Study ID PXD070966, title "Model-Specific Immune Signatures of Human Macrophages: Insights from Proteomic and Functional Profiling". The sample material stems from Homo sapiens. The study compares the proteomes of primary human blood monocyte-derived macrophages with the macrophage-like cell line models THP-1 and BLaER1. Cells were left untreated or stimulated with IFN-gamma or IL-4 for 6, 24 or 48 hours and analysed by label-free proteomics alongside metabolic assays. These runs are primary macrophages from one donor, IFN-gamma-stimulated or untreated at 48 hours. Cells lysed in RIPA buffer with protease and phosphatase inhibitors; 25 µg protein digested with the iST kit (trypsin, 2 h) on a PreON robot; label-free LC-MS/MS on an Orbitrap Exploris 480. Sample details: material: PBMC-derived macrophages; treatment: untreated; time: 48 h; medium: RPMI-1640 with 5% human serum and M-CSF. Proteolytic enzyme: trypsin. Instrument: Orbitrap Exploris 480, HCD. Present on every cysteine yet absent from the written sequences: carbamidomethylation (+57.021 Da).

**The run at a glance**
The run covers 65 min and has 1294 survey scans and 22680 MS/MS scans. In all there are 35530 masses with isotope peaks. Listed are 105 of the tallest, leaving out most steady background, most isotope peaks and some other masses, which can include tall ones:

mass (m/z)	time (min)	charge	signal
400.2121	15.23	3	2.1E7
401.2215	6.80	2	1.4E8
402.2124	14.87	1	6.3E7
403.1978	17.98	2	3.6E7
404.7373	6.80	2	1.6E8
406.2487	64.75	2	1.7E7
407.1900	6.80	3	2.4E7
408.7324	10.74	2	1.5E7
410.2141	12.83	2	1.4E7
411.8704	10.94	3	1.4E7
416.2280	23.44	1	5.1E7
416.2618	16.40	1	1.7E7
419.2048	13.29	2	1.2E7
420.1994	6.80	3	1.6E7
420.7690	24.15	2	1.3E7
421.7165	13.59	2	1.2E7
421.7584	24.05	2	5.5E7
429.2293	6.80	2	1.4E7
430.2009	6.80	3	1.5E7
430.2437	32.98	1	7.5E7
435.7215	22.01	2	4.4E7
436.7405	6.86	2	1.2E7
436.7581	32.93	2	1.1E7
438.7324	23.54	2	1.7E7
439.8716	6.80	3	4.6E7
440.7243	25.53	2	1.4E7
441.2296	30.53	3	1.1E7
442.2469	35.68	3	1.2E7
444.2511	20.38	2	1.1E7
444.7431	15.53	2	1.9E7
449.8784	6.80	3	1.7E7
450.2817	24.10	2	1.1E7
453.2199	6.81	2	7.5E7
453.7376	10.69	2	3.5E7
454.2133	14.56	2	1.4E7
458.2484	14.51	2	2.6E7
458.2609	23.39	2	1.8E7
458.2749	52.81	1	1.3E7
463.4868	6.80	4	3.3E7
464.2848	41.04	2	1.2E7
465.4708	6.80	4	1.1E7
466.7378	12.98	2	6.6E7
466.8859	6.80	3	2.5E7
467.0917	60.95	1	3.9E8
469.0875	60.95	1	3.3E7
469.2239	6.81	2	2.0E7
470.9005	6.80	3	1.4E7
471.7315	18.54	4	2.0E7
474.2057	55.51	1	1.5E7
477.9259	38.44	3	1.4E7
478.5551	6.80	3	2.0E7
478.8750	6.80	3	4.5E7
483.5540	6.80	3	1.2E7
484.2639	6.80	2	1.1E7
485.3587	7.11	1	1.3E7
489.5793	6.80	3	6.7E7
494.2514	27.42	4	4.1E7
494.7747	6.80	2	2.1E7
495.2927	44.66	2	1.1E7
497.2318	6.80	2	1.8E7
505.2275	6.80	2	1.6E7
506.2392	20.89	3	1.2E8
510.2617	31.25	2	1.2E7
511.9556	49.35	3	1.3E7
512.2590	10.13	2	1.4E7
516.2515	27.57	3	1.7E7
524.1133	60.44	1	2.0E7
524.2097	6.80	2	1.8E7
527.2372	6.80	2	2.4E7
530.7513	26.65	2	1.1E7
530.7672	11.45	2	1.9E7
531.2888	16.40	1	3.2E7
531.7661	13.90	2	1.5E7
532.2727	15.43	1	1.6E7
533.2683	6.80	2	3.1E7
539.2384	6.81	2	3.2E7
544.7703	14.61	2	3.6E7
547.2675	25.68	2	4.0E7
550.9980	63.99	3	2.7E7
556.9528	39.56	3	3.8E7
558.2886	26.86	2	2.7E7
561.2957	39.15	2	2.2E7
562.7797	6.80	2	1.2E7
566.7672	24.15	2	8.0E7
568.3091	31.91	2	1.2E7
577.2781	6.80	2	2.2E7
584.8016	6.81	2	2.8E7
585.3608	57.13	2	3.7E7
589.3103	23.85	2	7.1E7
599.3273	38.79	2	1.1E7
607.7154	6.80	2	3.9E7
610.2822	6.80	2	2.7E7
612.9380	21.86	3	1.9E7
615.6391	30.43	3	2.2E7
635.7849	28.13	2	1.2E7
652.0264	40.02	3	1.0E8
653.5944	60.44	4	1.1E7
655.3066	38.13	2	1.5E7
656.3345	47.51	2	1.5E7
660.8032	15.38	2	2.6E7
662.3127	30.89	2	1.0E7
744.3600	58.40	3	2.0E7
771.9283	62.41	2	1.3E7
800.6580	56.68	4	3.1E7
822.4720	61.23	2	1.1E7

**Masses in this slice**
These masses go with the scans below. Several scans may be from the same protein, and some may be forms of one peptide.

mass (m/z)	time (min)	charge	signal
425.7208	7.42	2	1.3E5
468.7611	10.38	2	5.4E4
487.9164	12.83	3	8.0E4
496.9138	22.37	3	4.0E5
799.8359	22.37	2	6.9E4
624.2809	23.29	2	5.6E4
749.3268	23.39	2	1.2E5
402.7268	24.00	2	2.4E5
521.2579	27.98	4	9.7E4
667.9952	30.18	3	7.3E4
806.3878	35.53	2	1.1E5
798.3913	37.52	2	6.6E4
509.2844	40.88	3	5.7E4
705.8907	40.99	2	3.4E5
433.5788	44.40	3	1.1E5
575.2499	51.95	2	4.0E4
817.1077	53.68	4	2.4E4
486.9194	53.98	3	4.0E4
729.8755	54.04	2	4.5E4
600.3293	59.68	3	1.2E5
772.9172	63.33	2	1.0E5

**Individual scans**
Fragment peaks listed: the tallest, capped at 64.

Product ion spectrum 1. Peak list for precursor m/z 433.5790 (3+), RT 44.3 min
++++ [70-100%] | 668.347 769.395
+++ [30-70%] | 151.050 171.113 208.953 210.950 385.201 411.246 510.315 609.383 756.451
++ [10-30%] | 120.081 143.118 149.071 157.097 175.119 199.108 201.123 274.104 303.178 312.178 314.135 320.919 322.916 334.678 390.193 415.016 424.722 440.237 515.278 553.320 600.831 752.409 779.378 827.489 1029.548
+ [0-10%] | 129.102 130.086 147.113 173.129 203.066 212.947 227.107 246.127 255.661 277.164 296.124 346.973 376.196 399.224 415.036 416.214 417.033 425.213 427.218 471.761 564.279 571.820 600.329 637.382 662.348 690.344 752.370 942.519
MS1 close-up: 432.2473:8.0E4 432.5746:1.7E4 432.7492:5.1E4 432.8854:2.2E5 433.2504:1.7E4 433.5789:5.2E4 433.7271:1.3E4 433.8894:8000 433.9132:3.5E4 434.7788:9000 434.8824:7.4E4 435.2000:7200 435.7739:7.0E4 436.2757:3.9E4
First choice: VGLSDAFVVVHR
Assignment confidence: near certain
Source protein: Plexin domain-containing protein 2 (PLXDC2, Q6UX71)
Annotated peaks:
immonium F: 120.08
a2: 129.10
b2: 157.10
y1: 175.12
y4 2+: 255.66
int SDA: 274.10
y2: 312.18
y3: 411.25
y8 2+: 471.76
y4: 510.32
y9 2+: 515.28
y10 2+: 571.82
y11 2+: 600.33
y5: 609.38
a7: 662.35
b7: 690.34
y6: 756.45
y7: 827.49
y8: 942.52
y9: 1029.55

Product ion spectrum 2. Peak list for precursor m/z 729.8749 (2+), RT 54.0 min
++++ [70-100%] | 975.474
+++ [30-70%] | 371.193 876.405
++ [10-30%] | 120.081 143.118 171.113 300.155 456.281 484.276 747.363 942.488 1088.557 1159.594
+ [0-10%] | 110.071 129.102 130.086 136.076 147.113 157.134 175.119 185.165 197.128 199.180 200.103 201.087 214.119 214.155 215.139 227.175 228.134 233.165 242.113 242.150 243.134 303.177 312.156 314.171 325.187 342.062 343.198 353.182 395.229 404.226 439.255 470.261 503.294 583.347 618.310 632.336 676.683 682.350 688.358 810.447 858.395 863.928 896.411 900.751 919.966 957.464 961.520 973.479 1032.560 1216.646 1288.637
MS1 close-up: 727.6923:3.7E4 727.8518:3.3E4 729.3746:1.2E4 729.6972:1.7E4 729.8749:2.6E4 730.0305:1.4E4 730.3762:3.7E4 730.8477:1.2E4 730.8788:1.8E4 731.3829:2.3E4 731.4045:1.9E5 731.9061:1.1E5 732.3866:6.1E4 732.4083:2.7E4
First choice: GLEAIVEDEVTQR
Assignment confidence: near certain
Source protein: Glycerol-3-phosphate acyltransferase 3 (GPAT3, Q53EU6)
Annotated peaks:
a2: 143.12
b2: 171.11
y1: 175.12
int EA: 201.09
int LE-CO: 215.14
int LE: 243.13
b3: 300.16
y2: 303.18
int LEA: 314.17
a4: 343.20
b4-H2O: 353.18
b4: 371.19
y3: 404.23
a5: 456.28
b5: 484.28
y4: 503.29
b6: 583.35
y5: 632.34
y6: 747.36
y7-H2O: 858.40
y7: 876.41
y8-H2O: 957.46
y8: 975.47
y9: 1088.56
y10: 1159.59
y11: 1288.64

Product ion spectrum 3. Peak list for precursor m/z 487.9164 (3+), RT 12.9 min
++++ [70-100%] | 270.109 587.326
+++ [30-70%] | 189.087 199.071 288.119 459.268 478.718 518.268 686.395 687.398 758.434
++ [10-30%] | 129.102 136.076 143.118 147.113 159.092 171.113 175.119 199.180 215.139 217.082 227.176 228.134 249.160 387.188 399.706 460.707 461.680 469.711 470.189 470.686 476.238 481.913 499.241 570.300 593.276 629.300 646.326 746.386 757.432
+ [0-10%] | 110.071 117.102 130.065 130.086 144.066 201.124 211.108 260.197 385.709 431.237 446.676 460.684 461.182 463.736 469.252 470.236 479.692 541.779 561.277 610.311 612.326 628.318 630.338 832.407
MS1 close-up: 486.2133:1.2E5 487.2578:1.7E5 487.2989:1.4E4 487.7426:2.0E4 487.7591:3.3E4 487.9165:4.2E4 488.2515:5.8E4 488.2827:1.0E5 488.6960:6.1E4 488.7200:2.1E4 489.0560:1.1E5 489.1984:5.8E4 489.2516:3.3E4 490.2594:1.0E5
First choice: ELHHIWQSQQR
Assignment confidence: near certain
Source protein: Interferon regulatory factor 5 (IRF5, Q13568)
Annotated peaks:
immonium H: 110.07
immonium W: 159.09
y1: 175.12
a2: 215.14
b6-H2O 2+: 399.71
y3: 431.24
b7-H2O 2+: 463.74
parent-H2O 3+: 481.91
b4-H2O: 499.24
y4: 518.27
y8 2+: 541.78
y9 2+: 610.31
b5-H2O: 612.33
y5-H2O: 628.32
y5-NH3: 629.30
b5: 630.34
y5: 646.33
y6: 832.41

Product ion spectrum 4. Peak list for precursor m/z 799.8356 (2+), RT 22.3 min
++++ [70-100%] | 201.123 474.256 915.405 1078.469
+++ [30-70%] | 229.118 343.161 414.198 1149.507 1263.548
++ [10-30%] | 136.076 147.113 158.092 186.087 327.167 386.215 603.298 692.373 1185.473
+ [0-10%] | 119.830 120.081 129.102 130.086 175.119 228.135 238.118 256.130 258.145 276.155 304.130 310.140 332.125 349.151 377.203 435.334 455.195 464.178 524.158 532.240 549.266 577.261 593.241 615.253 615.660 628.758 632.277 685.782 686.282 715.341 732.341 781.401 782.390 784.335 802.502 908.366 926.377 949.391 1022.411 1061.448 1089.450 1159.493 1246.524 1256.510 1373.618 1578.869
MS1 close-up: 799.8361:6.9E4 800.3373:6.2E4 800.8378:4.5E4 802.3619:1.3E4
First choice: no confident match

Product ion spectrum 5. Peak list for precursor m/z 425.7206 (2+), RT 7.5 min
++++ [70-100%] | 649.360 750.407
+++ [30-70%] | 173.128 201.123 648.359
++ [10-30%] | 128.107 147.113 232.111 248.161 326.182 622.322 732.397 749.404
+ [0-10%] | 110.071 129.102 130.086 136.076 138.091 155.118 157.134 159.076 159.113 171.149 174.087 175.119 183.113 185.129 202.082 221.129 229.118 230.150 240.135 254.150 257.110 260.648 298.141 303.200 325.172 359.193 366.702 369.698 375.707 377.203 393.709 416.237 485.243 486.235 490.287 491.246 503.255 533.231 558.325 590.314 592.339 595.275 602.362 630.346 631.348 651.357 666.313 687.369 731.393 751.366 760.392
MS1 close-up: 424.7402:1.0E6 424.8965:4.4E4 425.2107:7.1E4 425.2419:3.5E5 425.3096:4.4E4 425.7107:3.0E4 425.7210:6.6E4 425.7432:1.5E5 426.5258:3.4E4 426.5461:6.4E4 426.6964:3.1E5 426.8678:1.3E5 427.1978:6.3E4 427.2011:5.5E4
First choice: VELQM(ox)SK
Assignment confidence: very likely
Source protein: Plexin domain-containing protein 2 (PLXDC2, Q6UX71)
Annotated peaks:
y1-H2O: 129.10
y1-NH3: 130.09
y1: 147.11
a2: 201.12
b2: 229.12
y5-CH4SO: 558.33
y5: 622.32
y6-CH4SO: 687.37
y6: 751.37
Probable co-eluting peptide: VTGTLETK/2 at m/z 424.74, with y2 248.16, b4 359.19, y3 377.20, y4 490.29, y6 648.36, y7 749.40

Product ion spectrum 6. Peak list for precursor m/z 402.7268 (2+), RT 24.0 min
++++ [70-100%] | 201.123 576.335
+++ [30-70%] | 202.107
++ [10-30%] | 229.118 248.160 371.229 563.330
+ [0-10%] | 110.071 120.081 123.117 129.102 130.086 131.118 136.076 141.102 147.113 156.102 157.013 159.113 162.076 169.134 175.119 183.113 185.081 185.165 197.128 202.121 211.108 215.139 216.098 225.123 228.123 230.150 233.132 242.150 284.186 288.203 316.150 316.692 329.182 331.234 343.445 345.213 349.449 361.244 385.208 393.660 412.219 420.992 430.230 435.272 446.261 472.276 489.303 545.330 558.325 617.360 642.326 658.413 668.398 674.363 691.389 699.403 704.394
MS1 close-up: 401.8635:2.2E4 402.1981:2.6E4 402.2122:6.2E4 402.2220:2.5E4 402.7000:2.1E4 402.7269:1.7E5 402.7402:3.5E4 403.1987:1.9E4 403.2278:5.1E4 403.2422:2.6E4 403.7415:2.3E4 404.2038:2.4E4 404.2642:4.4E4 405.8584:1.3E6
First choice: DLSQLTK
Assignment confidence: near certain
Source protein: Glycogen phosphorylase, liver form (PYGL, P06737) (or a close relative)
Annotated peaks:
y1-H2O: 129.10
y1-NH3: 130.09
y1: 147.11
int LT-H2O: 197.13
a2: 201.12
b2-H2O: 211.11
int LT: 215.14
int SQ: 216.10
b2: 229.12
y2-H2O: 230.15
int QL: 242.15
y2: 248.16
b3: 316.15
int LSQ: 329.18
y6 2+: 345.21
y3: 361.24
int SQLT: 430.23
y4-NH3: 472.28
y4: 489.30
y5-H2O: 558.33
y5: 576.34

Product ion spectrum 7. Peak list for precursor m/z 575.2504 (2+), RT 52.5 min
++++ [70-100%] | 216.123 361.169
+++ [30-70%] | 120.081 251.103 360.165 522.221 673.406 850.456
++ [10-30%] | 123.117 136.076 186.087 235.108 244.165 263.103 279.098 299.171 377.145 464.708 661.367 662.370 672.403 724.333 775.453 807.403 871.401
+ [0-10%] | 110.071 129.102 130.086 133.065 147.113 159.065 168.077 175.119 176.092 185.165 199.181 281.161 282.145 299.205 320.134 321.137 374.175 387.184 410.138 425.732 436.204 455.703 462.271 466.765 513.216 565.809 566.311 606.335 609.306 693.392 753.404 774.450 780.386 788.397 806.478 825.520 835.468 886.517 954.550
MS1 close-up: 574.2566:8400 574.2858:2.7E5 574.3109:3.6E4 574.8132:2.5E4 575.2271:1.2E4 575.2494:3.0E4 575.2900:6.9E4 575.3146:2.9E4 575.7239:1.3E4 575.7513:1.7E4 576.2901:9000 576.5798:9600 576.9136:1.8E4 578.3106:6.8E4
First choice: DYFDM(ox)FAPK
Assignment confidence: near certain
Source protein: Paxillin (PXN, P49023)
Annotated peaks:
immonium F: 120.08
y1-H2O: 129.10
y1-NH3: 130.09
immonium Y: 136.08
y1: 147.11
y2: 244.17
a2: 251.10
b2: 279.10
int FDM(ox): 410.14
y7 2+: 436.20
y4: 462.27
y5: 609.31
y6: 724.33
y7-CH4SO: 807.40
y7: 871.40

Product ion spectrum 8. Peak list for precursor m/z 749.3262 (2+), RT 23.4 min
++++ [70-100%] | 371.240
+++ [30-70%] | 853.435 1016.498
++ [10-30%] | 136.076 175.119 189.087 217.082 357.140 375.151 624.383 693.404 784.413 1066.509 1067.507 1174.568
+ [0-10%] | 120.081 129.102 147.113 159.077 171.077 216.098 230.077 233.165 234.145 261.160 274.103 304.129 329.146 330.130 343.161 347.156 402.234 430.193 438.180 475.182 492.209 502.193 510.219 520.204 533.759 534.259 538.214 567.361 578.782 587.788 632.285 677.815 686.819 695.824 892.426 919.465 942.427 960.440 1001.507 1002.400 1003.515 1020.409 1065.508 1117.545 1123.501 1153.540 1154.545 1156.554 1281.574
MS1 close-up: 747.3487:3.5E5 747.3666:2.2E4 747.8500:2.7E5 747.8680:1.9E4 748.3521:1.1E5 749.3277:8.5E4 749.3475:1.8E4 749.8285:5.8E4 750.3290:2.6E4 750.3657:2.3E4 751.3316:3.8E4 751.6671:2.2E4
First choice: SEGTYCCGP(ox)VPVR
Assignment confidence: long shot
Source protein: Protein-glutamine gamma-glutamyltransferase 2 (TGM2, P21980), if the peptide is right
Annotated peaks:
immonium Y: 136.08
y1: 175.12
a2: 189.09
b2: 217.08
b3: 274.10
a4: 347.16
b4-H2O: 357.14
y3: 371.24
b4: 375.15
a5: 510.22
b5-H2O: 520.20
b5: 538.21
y11-H2O 2+: 632.29
y8: 960.44
y9: 1123.50
y11: 1281.57

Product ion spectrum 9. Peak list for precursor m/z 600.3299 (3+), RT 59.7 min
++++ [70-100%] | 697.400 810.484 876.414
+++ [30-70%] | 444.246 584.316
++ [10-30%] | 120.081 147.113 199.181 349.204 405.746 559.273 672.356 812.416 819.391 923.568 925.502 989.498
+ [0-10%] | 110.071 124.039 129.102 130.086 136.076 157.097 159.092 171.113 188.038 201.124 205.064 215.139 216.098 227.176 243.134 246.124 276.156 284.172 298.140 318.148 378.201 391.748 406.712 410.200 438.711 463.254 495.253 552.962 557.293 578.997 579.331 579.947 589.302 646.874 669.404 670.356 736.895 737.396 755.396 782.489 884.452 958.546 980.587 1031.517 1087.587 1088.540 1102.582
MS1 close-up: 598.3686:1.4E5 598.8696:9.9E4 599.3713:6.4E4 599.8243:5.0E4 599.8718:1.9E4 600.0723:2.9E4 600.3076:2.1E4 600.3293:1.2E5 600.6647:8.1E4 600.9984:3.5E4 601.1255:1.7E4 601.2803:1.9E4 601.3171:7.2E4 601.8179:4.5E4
First choice: NRELAILLGM(ox)LDPAEK
Assignment confidence: near certain
Source protein: Peroxiredoxin-6 (PRDX6, P30041)
Annotated peaks:
y1-H2O: 129.10
y1-NH3: 130.09
y1: 147.11
int LG: 171.11
int IL-CO: 199.18
int GM(ox): 205.06
int EL-CO: 215.14
int IL: 227.18
int EL: 243.13
y2: 276.16
int PAE: 298.14
int LGM(ox): 318.15
b6 2+: 349.20
y7-CH4SO 2+: 378.20
b7 2+: 405.75
y8-CH4SO 2+: 406.71
y7 2+: 410.20
y8 2+: 438.71
y4: 444.25
y9-CH4SO 2+: 463.25
y9 2+: 495.25
y5: 559.27
parent-CH4SO 3+: 579.00
parent-CH4SO 3+ M+1: 579.33
b5: 584.32
a6: 669.40
y6: 672.36
b6: 697.40
y7-CH4SO: 755.40
a7: 782.49
b7: 810.48
y8-CH4SO: 812.42
y7: 819.39
y8: 876.41
b8: 923.57
y9-CH4SO: 925.50
b9: 980.59
y9: 989.50
y10: 1102.58

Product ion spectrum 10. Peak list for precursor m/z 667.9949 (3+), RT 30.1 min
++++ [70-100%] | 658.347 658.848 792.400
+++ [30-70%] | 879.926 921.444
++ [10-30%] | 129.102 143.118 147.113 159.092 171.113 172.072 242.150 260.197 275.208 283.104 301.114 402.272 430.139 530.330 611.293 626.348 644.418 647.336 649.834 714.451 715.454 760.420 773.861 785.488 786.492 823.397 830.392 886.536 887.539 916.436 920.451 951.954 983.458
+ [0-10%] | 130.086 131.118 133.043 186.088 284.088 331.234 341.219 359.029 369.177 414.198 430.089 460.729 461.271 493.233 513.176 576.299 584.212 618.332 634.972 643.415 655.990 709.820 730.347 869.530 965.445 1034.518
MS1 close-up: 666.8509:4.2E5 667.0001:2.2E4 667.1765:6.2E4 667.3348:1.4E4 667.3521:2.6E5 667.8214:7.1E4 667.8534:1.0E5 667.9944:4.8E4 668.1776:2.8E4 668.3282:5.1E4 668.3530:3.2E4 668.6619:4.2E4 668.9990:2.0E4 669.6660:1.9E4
First choice: VAWVSHDSTVCLADADKK
Assignment confidence: near certain
Source protein: Actin-related protein 2/3 complex subunit 1B (ARPC1B, O15143)
Annotated peaks:
y1-H2O: 129.10
y1-NH3: 130.09
immonium C(cam): 133.04
a2: 143.12
y1: 147.11
immonium W: 159.09
b2: 171.11
y2: 275.21
y8 2+: 460.73
y4: 461.27
y5: 576.30
y16 3+: 611.29
y17 3+: 634.97
y6: 647.34
y13 2+: 730.35
y7: 760.42
y14 2+: 773.86
y15 2+: 823.40
y16 2+: 916.44
y8: 920.45
y17 2+: 951.95
b9-H2O: 965.45
b9: 983.46

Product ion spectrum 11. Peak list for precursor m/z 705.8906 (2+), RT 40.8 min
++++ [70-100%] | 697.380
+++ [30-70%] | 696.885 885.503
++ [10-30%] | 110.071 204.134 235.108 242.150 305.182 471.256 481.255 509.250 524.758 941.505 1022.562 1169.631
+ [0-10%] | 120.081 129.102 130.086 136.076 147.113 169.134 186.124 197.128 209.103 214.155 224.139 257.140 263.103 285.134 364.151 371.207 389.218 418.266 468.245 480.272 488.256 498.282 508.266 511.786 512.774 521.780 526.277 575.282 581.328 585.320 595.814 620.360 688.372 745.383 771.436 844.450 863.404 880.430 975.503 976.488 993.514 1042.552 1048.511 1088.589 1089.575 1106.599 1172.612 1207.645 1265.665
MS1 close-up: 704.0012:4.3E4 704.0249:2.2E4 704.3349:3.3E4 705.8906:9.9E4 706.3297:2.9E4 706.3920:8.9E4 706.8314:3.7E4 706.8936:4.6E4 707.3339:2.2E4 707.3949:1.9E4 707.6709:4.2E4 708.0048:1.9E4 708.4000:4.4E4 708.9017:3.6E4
First choice: QLFHPEQLITGK
Assignment confidence: likely
Alternative assignments: QIFHPEQLITGK - long shot
Source protein: Tubulin alpha-1B chain (TUBA1B, P68363) (or a close relative)
Annotated peaks for the leading candidate:
immonium H: 110.07
immonium F: 120.08
y1-H2O: 129.10
y1-NH3: 130.09
y1: 147.11
y2-H2O: 186.12
y2: 204.13
a2: 214.16
b2-H2O: 224.14
b2: 242.15
int FH-CO: 257.14
int FH: 285.13
y3: 305.18
b3-H2O: 371.21
b3: 389.22
y4: 418.27
int PEQL: 468.25
b8-H2O 2+: 488.26
a4: 498.28
b4-H2O: 508.27
b4-NH3: 509.25
y9 2+: 511.79
b4: 526.28
int PEQLI: 581.33
y10 2+: 585.32
b10-NH3 2+: 595.81
parent-H2O 2+: 696.89
parent-NH3 2+: 697.38
b7-NH3: 863.40
b7: 880.43
y8: 885.50
b8-H2O: 975.50
b8-NH3: 976.49
b8: 993.51
y9: 1022.56
b9-H2O: 1088.59
b9-NH3: 1089.58
b9: 1106.60
y10: 1169.63
b10: 1207.65

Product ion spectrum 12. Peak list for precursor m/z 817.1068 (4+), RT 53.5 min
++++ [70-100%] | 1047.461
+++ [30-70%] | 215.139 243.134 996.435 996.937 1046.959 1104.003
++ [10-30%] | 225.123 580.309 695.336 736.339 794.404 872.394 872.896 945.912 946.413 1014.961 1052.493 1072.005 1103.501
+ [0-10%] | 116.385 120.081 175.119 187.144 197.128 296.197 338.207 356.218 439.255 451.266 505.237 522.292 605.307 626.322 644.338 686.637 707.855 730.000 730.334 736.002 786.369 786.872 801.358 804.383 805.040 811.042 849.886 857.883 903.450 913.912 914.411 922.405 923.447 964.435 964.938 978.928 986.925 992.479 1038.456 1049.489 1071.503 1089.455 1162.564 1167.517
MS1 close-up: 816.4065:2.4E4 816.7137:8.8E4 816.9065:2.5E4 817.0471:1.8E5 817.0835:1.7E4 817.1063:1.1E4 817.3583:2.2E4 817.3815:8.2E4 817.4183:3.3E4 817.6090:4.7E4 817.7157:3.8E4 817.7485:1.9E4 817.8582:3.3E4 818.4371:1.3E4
First choice: AFVHWYVGEGM(diox)EEGEFSEAREDM(ox)AALEK
Assignment confidence: long shot
Source protein: Tubulin alpha-1B chain (TUBA1B, P68363) (or a close relative), if the peptide is right
Annotated peaks:
immonium F: 120.08
b6-H2O: 786.37
b6: 804.38
y15 2+: 849.89
b7: 903.45
y16 2+: 914.41
y17 2+: 978.93
b9-H2O: 1071.50

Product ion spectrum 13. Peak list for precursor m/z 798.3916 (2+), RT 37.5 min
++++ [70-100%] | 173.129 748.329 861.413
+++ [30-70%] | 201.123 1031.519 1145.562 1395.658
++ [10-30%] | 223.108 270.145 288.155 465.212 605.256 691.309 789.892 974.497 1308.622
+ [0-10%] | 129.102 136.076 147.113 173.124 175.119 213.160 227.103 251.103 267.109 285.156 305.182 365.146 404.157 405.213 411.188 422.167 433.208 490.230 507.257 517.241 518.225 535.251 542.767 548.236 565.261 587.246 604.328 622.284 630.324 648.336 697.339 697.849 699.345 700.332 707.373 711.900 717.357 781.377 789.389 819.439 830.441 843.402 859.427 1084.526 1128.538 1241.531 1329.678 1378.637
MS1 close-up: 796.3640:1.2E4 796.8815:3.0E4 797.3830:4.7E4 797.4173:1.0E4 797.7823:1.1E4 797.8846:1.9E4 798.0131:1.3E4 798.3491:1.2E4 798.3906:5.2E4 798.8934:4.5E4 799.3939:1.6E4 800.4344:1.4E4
First choice: TVSYNGILGPECGTK
Assignment confidence: near certain
Source protein: Protein-glutamine gamma-glutamyltransferase 2 (TGM2, P21980)
Annotated peaks:
y1-H2O: 129.10
immonium Y: 136.08
y1: 147.11
a2: 173.13
b2: 201.12
int SY-CO: 223.11
int PE: 227.10
int SY: 251.10
b3-H2O: 270.15
int NGI: 285.16
b3: 288.16
y3: 305.18
int SYN: 365.15
int SYNG: 422.17
b4-H2O: 433.21
y4: 465.21
y10-H2O 2+: 507.26
b5-NH3: 548.24
b5: 565.26
b6-NH3: 605.26
b6: 622.28
y6: 691.31
b7-H2O: 717.36
y7: 748.33
parent-H2O 2+: 789.39
parent-H2O 2+ M+1: 789.89
b8-H2O: 830.44
y8-H2O: 843.40
y8: 861.41
y9: 974.50
y10: 1031.52
y11-NH3: 1128.54
y11: 1145.56
y12: 1308.62
y13-NH3: 1378.64
y13: 1395.66

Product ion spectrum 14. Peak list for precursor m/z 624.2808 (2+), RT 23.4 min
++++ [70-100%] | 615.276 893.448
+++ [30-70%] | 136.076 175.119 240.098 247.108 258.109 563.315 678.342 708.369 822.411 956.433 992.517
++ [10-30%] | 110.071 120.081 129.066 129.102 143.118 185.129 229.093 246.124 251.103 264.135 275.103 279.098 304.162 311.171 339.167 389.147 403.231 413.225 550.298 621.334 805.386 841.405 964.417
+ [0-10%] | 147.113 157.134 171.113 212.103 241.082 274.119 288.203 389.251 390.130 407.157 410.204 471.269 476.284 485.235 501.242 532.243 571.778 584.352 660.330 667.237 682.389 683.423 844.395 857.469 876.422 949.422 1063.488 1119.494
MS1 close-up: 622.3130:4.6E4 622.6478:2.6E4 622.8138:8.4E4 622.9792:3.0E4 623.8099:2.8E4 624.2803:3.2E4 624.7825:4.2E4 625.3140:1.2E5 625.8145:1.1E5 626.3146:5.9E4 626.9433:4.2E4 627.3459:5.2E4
First choice: QYDYDSSTIR
Assignment confidence: near certain
Source protein: Protein Niban 1 (NIBAN1, Q9BZQ8)
Annotated peaks:
immonium Y: 136.08
y1: 175.12
a2: 264.14
b2-H2O: 274.12
b2-NH3: 275.10
y2: 288.20
b3-H2O: 389.15
y3: 389.25
b3-NH3: 390.13
b3: 407.16
y4: 476.28
y5: 563.32
parent-H2O 2+: 615.28
y6-H2O: 660.33
b5-H2O: 667.24
y6: 678.34
y7: 841.41
y8: 956.43
y9: 1119.49

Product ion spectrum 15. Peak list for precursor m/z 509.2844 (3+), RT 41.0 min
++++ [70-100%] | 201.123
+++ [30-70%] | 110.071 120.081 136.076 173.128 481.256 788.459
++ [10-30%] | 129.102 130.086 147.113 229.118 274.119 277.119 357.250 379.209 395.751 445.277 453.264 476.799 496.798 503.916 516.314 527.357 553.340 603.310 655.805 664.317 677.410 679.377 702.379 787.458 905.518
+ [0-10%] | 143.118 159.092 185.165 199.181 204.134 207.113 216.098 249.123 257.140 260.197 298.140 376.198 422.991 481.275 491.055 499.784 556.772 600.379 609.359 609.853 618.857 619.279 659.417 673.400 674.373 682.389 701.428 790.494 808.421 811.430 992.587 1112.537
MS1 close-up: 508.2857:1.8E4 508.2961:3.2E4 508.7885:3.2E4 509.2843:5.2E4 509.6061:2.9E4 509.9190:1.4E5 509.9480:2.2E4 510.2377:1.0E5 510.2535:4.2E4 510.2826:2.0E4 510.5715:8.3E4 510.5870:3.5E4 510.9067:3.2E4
First choice: GSFEIGGTIHPVAIK
Assignment confidence: very likely
Source protein: Glycerol-3-phosphate acyltransferase 3 (GPAT3, Q53EU6)
Annotated peaks:
immonium H: 110.07
immonium F: 120.08
y1-H2O: 129.10
y1-NH3: 130.09
y1: 147.11
int GGT: 216.10
y2: 260.20
b3-H2O: 274.12
y10 2+: 496.80
y5: 527.36
y11 2+: 553.34
y13-H2O 2+: 682.39
y10: 992.59

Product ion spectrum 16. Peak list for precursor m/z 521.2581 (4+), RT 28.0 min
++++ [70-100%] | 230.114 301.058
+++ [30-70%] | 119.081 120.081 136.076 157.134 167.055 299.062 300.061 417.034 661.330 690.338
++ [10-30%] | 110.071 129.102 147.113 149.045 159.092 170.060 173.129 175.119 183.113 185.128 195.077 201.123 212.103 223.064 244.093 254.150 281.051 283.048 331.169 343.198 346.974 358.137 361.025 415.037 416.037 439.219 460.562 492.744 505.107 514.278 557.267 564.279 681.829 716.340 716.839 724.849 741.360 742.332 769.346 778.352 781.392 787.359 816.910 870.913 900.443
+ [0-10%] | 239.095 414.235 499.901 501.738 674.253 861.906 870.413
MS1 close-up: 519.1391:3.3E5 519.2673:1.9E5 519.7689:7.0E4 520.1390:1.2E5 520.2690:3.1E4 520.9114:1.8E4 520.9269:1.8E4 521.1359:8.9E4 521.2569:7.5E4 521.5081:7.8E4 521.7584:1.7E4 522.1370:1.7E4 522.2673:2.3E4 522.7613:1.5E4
First choice: TQIAICP(ox)NNHEVHIYEK
Assignment confidence: long shot
Alternative assignments: TQIAICPNNHEVH(ox)IYEK - long shot; TQIAICPNNH(ox)EVHIYEK - long shot
Source protein: Actin-related protein 2/3 complex subunit 1B (ARPC1B, O15143), if the peptide is right
Annotated peaks for the leading candidate:
immonium H: 110.07
y1-H2O: 129.10
immonium Y: 136.08
y1: 147.11
b2-H2O: 212.10
b2: 230.11
b3: 343.20
b4: 414.24
y3: 439.22
y12-H2O 2+: 769.35
y12 2+: 778.35
y14-NH3 2+: 861.91
y14 2+: 870.41
y14 2+ M+1: 870.91
y7-NH3: 900.44

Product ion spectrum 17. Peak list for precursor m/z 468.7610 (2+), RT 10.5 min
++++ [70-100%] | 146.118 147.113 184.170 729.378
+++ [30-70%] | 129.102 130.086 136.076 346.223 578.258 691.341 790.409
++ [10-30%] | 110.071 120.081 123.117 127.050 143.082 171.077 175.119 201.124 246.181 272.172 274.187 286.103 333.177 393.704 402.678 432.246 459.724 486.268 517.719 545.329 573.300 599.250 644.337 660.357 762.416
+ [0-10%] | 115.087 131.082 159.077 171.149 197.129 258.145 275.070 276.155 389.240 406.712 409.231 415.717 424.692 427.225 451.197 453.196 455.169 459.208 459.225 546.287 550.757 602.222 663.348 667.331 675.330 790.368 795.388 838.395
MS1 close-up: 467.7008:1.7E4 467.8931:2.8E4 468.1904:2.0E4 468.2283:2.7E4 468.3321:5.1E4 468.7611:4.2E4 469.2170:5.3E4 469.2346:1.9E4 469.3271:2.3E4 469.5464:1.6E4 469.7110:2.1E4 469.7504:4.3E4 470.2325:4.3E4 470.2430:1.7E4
First choice: RYEEIVK
Assignment confidence: toss-up
Annotated peaks:
y1-H2O: 129.10
y1-NH3: 130.09
immonium Y: 136.08
y1: 147.11
y2: 246.18
b4: 578.26
a5: 663.35
b5: 691.34
a6: 762.42
b6: 790.41

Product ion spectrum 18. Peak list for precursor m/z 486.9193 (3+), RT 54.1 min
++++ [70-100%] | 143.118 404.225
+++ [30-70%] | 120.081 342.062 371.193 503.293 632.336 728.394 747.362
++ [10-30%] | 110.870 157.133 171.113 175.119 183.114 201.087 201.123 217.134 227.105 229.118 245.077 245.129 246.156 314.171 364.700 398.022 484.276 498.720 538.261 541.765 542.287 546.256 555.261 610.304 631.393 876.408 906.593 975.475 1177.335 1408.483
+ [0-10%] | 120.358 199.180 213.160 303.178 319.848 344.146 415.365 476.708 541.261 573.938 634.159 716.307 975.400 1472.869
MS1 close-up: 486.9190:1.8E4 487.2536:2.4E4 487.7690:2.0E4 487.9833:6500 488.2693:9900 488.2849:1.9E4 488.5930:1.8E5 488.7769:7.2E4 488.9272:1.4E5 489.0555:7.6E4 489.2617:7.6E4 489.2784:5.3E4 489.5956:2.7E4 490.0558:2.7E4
Same neutral mass as scan 2, at another charge and at about the same time. Shared peaks include scan 2's y1, y2, y3, y4, y5, y6, y7 and y8.
First choice: GLEAIVEDEVTQR
Assignment confidence: near certain
Source protein: Glycerol-3-phosphate acyltransferase 3 (GPAT3, Q53EU6)
Annotated peaks:
a2: 143.12
b2: 171.11
y1: 175.12
int VT-H2O: 183.11
int EA: 201.09
int VT: 201.12
int IV: 213.16
int VE: 229.12
int ED: 245.08
y2: 303.18
int LEA: 314.17
int VED: 344.15
b4: 371.19
y3: 404.23
b5: 484.28
y4: 503.29
y5: 632.34
y6: 747.36
y7: 876.41
y8: 975.48

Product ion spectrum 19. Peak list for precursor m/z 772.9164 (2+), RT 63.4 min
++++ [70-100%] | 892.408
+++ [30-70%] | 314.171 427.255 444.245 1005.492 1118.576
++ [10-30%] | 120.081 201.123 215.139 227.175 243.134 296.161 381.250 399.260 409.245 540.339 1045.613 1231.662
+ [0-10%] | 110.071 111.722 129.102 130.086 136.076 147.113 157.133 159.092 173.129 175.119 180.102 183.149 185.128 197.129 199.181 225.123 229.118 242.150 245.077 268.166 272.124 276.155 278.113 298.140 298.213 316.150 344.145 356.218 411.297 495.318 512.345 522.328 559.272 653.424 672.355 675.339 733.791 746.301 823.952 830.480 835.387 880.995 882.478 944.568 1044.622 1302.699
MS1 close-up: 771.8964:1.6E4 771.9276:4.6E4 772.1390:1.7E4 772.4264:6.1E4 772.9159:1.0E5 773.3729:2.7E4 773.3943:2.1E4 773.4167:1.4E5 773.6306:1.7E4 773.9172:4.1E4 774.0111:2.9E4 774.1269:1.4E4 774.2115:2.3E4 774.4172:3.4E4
Against scan 9, this peptide measures about 254.15 Da lighter. Shared peaks include scan 9's y1, y2, y4, y5 and y6.
First choice: ELAILLGM(diox)LDPAEK
Assignment confidence: very likely
Source protein: Peroxiredoxin-6 (PRDX6, P30041)
Annotated peaks:
y1-H2O: 129.10
y1-NH3: 130.09
y1: 147.11
int LA-CO: 157.13
int LA: 185.13
int IL-CO: 199.18
int LD-CO: 201.12
a2: 215.14
b2-H2O: 225.12
int IL: 227.18
int LD: 229.12
b2: 243.13
y2: 276.16
b3-H2O: 296.16
int PAE: 298.14
int LAI: 298.21
b3: 314.17
a4: 399.26
b4-H2O: 409.25
int LAIL: 411.30
b4: 427.26
y4: 444.25
a5: 512.35
b5-H2O: 522.33
b5: 540.34
y5: 559.27
b6: 653.42
y6: 672.36
y7: 835.39
y8: 892.41
y9: 1005.49
y10: 1118.58
y11: 1231.66
y12: 1302.70

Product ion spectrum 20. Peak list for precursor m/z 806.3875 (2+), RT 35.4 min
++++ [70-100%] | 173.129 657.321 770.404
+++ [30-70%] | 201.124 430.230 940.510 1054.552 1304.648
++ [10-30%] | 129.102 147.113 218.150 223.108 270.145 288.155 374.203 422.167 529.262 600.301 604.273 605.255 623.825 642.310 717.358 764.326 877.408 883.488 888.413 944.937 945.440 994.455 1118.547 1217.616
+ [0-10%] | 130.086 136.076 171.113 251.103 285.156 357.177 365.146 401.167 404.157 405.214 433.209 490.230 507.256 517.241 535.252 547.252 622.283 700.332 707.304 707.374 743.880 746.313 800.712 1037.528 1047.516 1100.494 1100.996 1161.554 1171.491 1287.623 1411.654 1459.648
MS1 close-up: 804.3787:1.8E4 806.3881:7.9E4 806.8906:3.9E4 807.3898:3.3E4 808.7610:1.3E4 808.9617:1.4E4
Compared with scan 13, this peptide measures about 15.99 Da heavier. Recurring here: that scan's b2, b3, b6 and y1. Moved by the same mass: scan 13's y6 to 707.30, y7 to 764.33, y8 to 877.41, y10 to 1047.52, y11 to 1161.55.
First choice: TVSYNGILGP(ox)ECGTK
Assignment confidence: likely
Source protein: Protein-glutamine gamma-glutamyltransferase 2 (TGM2, P21980), if the peptide is right
Annotated peaks:
y1-H2O: 129.10
y1-NH3: 130.09
immonium Y: 136.08
y1: 147.11
a2: 173.13
b2: 201.12
b3-H2O: 270.15
int NGI: 285.16
b3: 288.16
int SYN: 365.15
int SYNG: 422.17
b4-H2O: 433.21
b5-H2O: 547.25
b6-H2O: 604.27
b6-NH3: 605.26
b6: 622.28
y6: 707.30
b7-H2O: 717.36
y7-H2O: 746.31
y7: 764.33
y8: 877.41
y10: 1047.52
y11: 1161.55
y13: 1411.65

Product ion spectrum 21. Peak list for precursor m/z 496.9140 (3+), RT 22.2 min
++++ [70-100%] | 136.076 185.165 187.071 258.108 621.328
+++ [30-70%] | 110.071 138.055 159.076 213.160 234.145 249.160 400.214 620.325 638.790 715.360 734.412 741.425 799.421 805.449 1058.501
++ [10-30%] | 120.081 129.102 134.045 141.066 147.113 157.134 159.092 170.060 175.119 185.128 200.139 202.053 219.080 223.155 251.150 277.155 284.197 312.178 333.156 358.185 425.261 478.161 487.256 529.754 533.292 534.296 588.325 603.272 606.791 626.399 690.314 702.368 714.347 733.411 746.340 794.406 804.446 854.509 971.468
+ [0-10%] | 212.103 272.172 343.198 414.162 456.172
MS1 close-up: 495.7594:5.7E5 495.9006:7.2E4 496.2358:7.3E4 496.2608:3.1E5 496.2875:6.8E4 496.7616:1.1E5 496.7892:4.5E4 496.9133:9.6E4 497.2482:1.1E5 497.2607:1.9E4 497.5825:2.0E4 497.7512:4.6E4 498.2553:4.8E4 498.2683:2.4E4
First choice: VLAM(ox)SGDPNYLHR
Assignment confidence: near certain
Source protein: Serine/threonine-protein phosphatase 2A 65 kDa regulatory subunit A alpha isoform (PPP2R1A, P30153)
Annotated peaks:
immonium H: 110.07
immonium Y: 136.08
y1: 175.12
a2: 185.17
b2: 213.16
b3: 284.20
y2: 312.18
y6 2+: 400.21
y3: 425.26
y9 2+: 529.75
y4: 588.33
y10 2+: 603.27
y11-CH4SO 2+: 606.79
y11 2+: 638.79
b7: 690.31
y5: 702.37
y6: 799.42
y8: 971.47
y9: 1058.50

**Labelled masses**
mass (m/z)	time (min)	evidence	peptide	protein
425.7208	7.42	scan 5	VELQM(ox)SK	PLXDC2
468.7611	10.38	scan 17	RYEEIVK (uncertain)	-
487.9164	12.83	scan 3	ELHHIWQSQQR	IRF5
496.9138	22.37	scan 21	VLAM(ox)SGDPNYLHR	PPP2R1A
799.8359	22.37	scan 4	unlabelled	-
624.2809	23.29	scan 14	QYDYDSSTIR	NIBAN1
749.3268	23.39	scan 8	SEGTYCCGP(ox)VPVR (only a guess)	TGM2, if the peptide is right
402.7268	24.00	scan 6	DLSQLTK	PYGL (or a close relative)
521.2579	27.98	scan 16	TQIAICP(ox)NNHEVHIYEK (only a guess)	ARPC1B, if the peptide is right
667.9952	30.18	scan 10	VAWVSHDSTVCLADADKK	ARPC1B
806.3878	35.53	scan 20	TVSYNGILGP(ox)ECGTK (uncertain)	TGM2, if the peptide is right
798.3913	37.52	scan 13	TVSYNGILGPECGTK	TGM2
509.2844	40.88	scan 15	GSFEIGGTIHPVAIK	GPAT3
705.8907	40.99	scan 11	QLFHPEQLITGK (I or L uncertain)	TUBA1B (or a close relative)
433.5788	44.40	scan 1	VGLSDAFVVVHR	PLXDC2
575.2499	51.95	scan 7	DYFDM(ox)FAPK	PXN
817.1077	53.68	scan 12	AFVHWYVGEGM(diox)EEGEFSEAREDM(ox)AALEK (only a guess)	TUBA1B (or a close relative), if the peptide is right
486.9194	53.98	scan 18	GLEAIVEDEVTQR	GPAT3
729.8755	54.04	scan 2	GLEAIVEDEVTQR	GPAT3
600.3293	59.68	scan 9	NRELAILLGM(ox)LDPAEK	PRDX6
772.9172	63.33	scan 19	ELAILLGM(diox)LDPAEK	PRDX6

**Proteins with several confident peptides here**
- Scans 1 and 5: 2 peptides of Plexin domain-containing protein 2 (PLXDC2, Q6UX71). These scans cover residues 278-289 and 307-313 of its 529 residues.
- Scans 2, 15 and 18: 2 peptides of Glycerol-3-phosphate acyltransferase 3 (GPAT3, Q53EU6). These scans cover residues 103-115 and 318-332 of its 434 residues.
- Scans 9 and 19: 2 peptides of Peroxiredoxin-6 (PRDX6, P30041). These scans cover residues 107-122 of its 224 residues.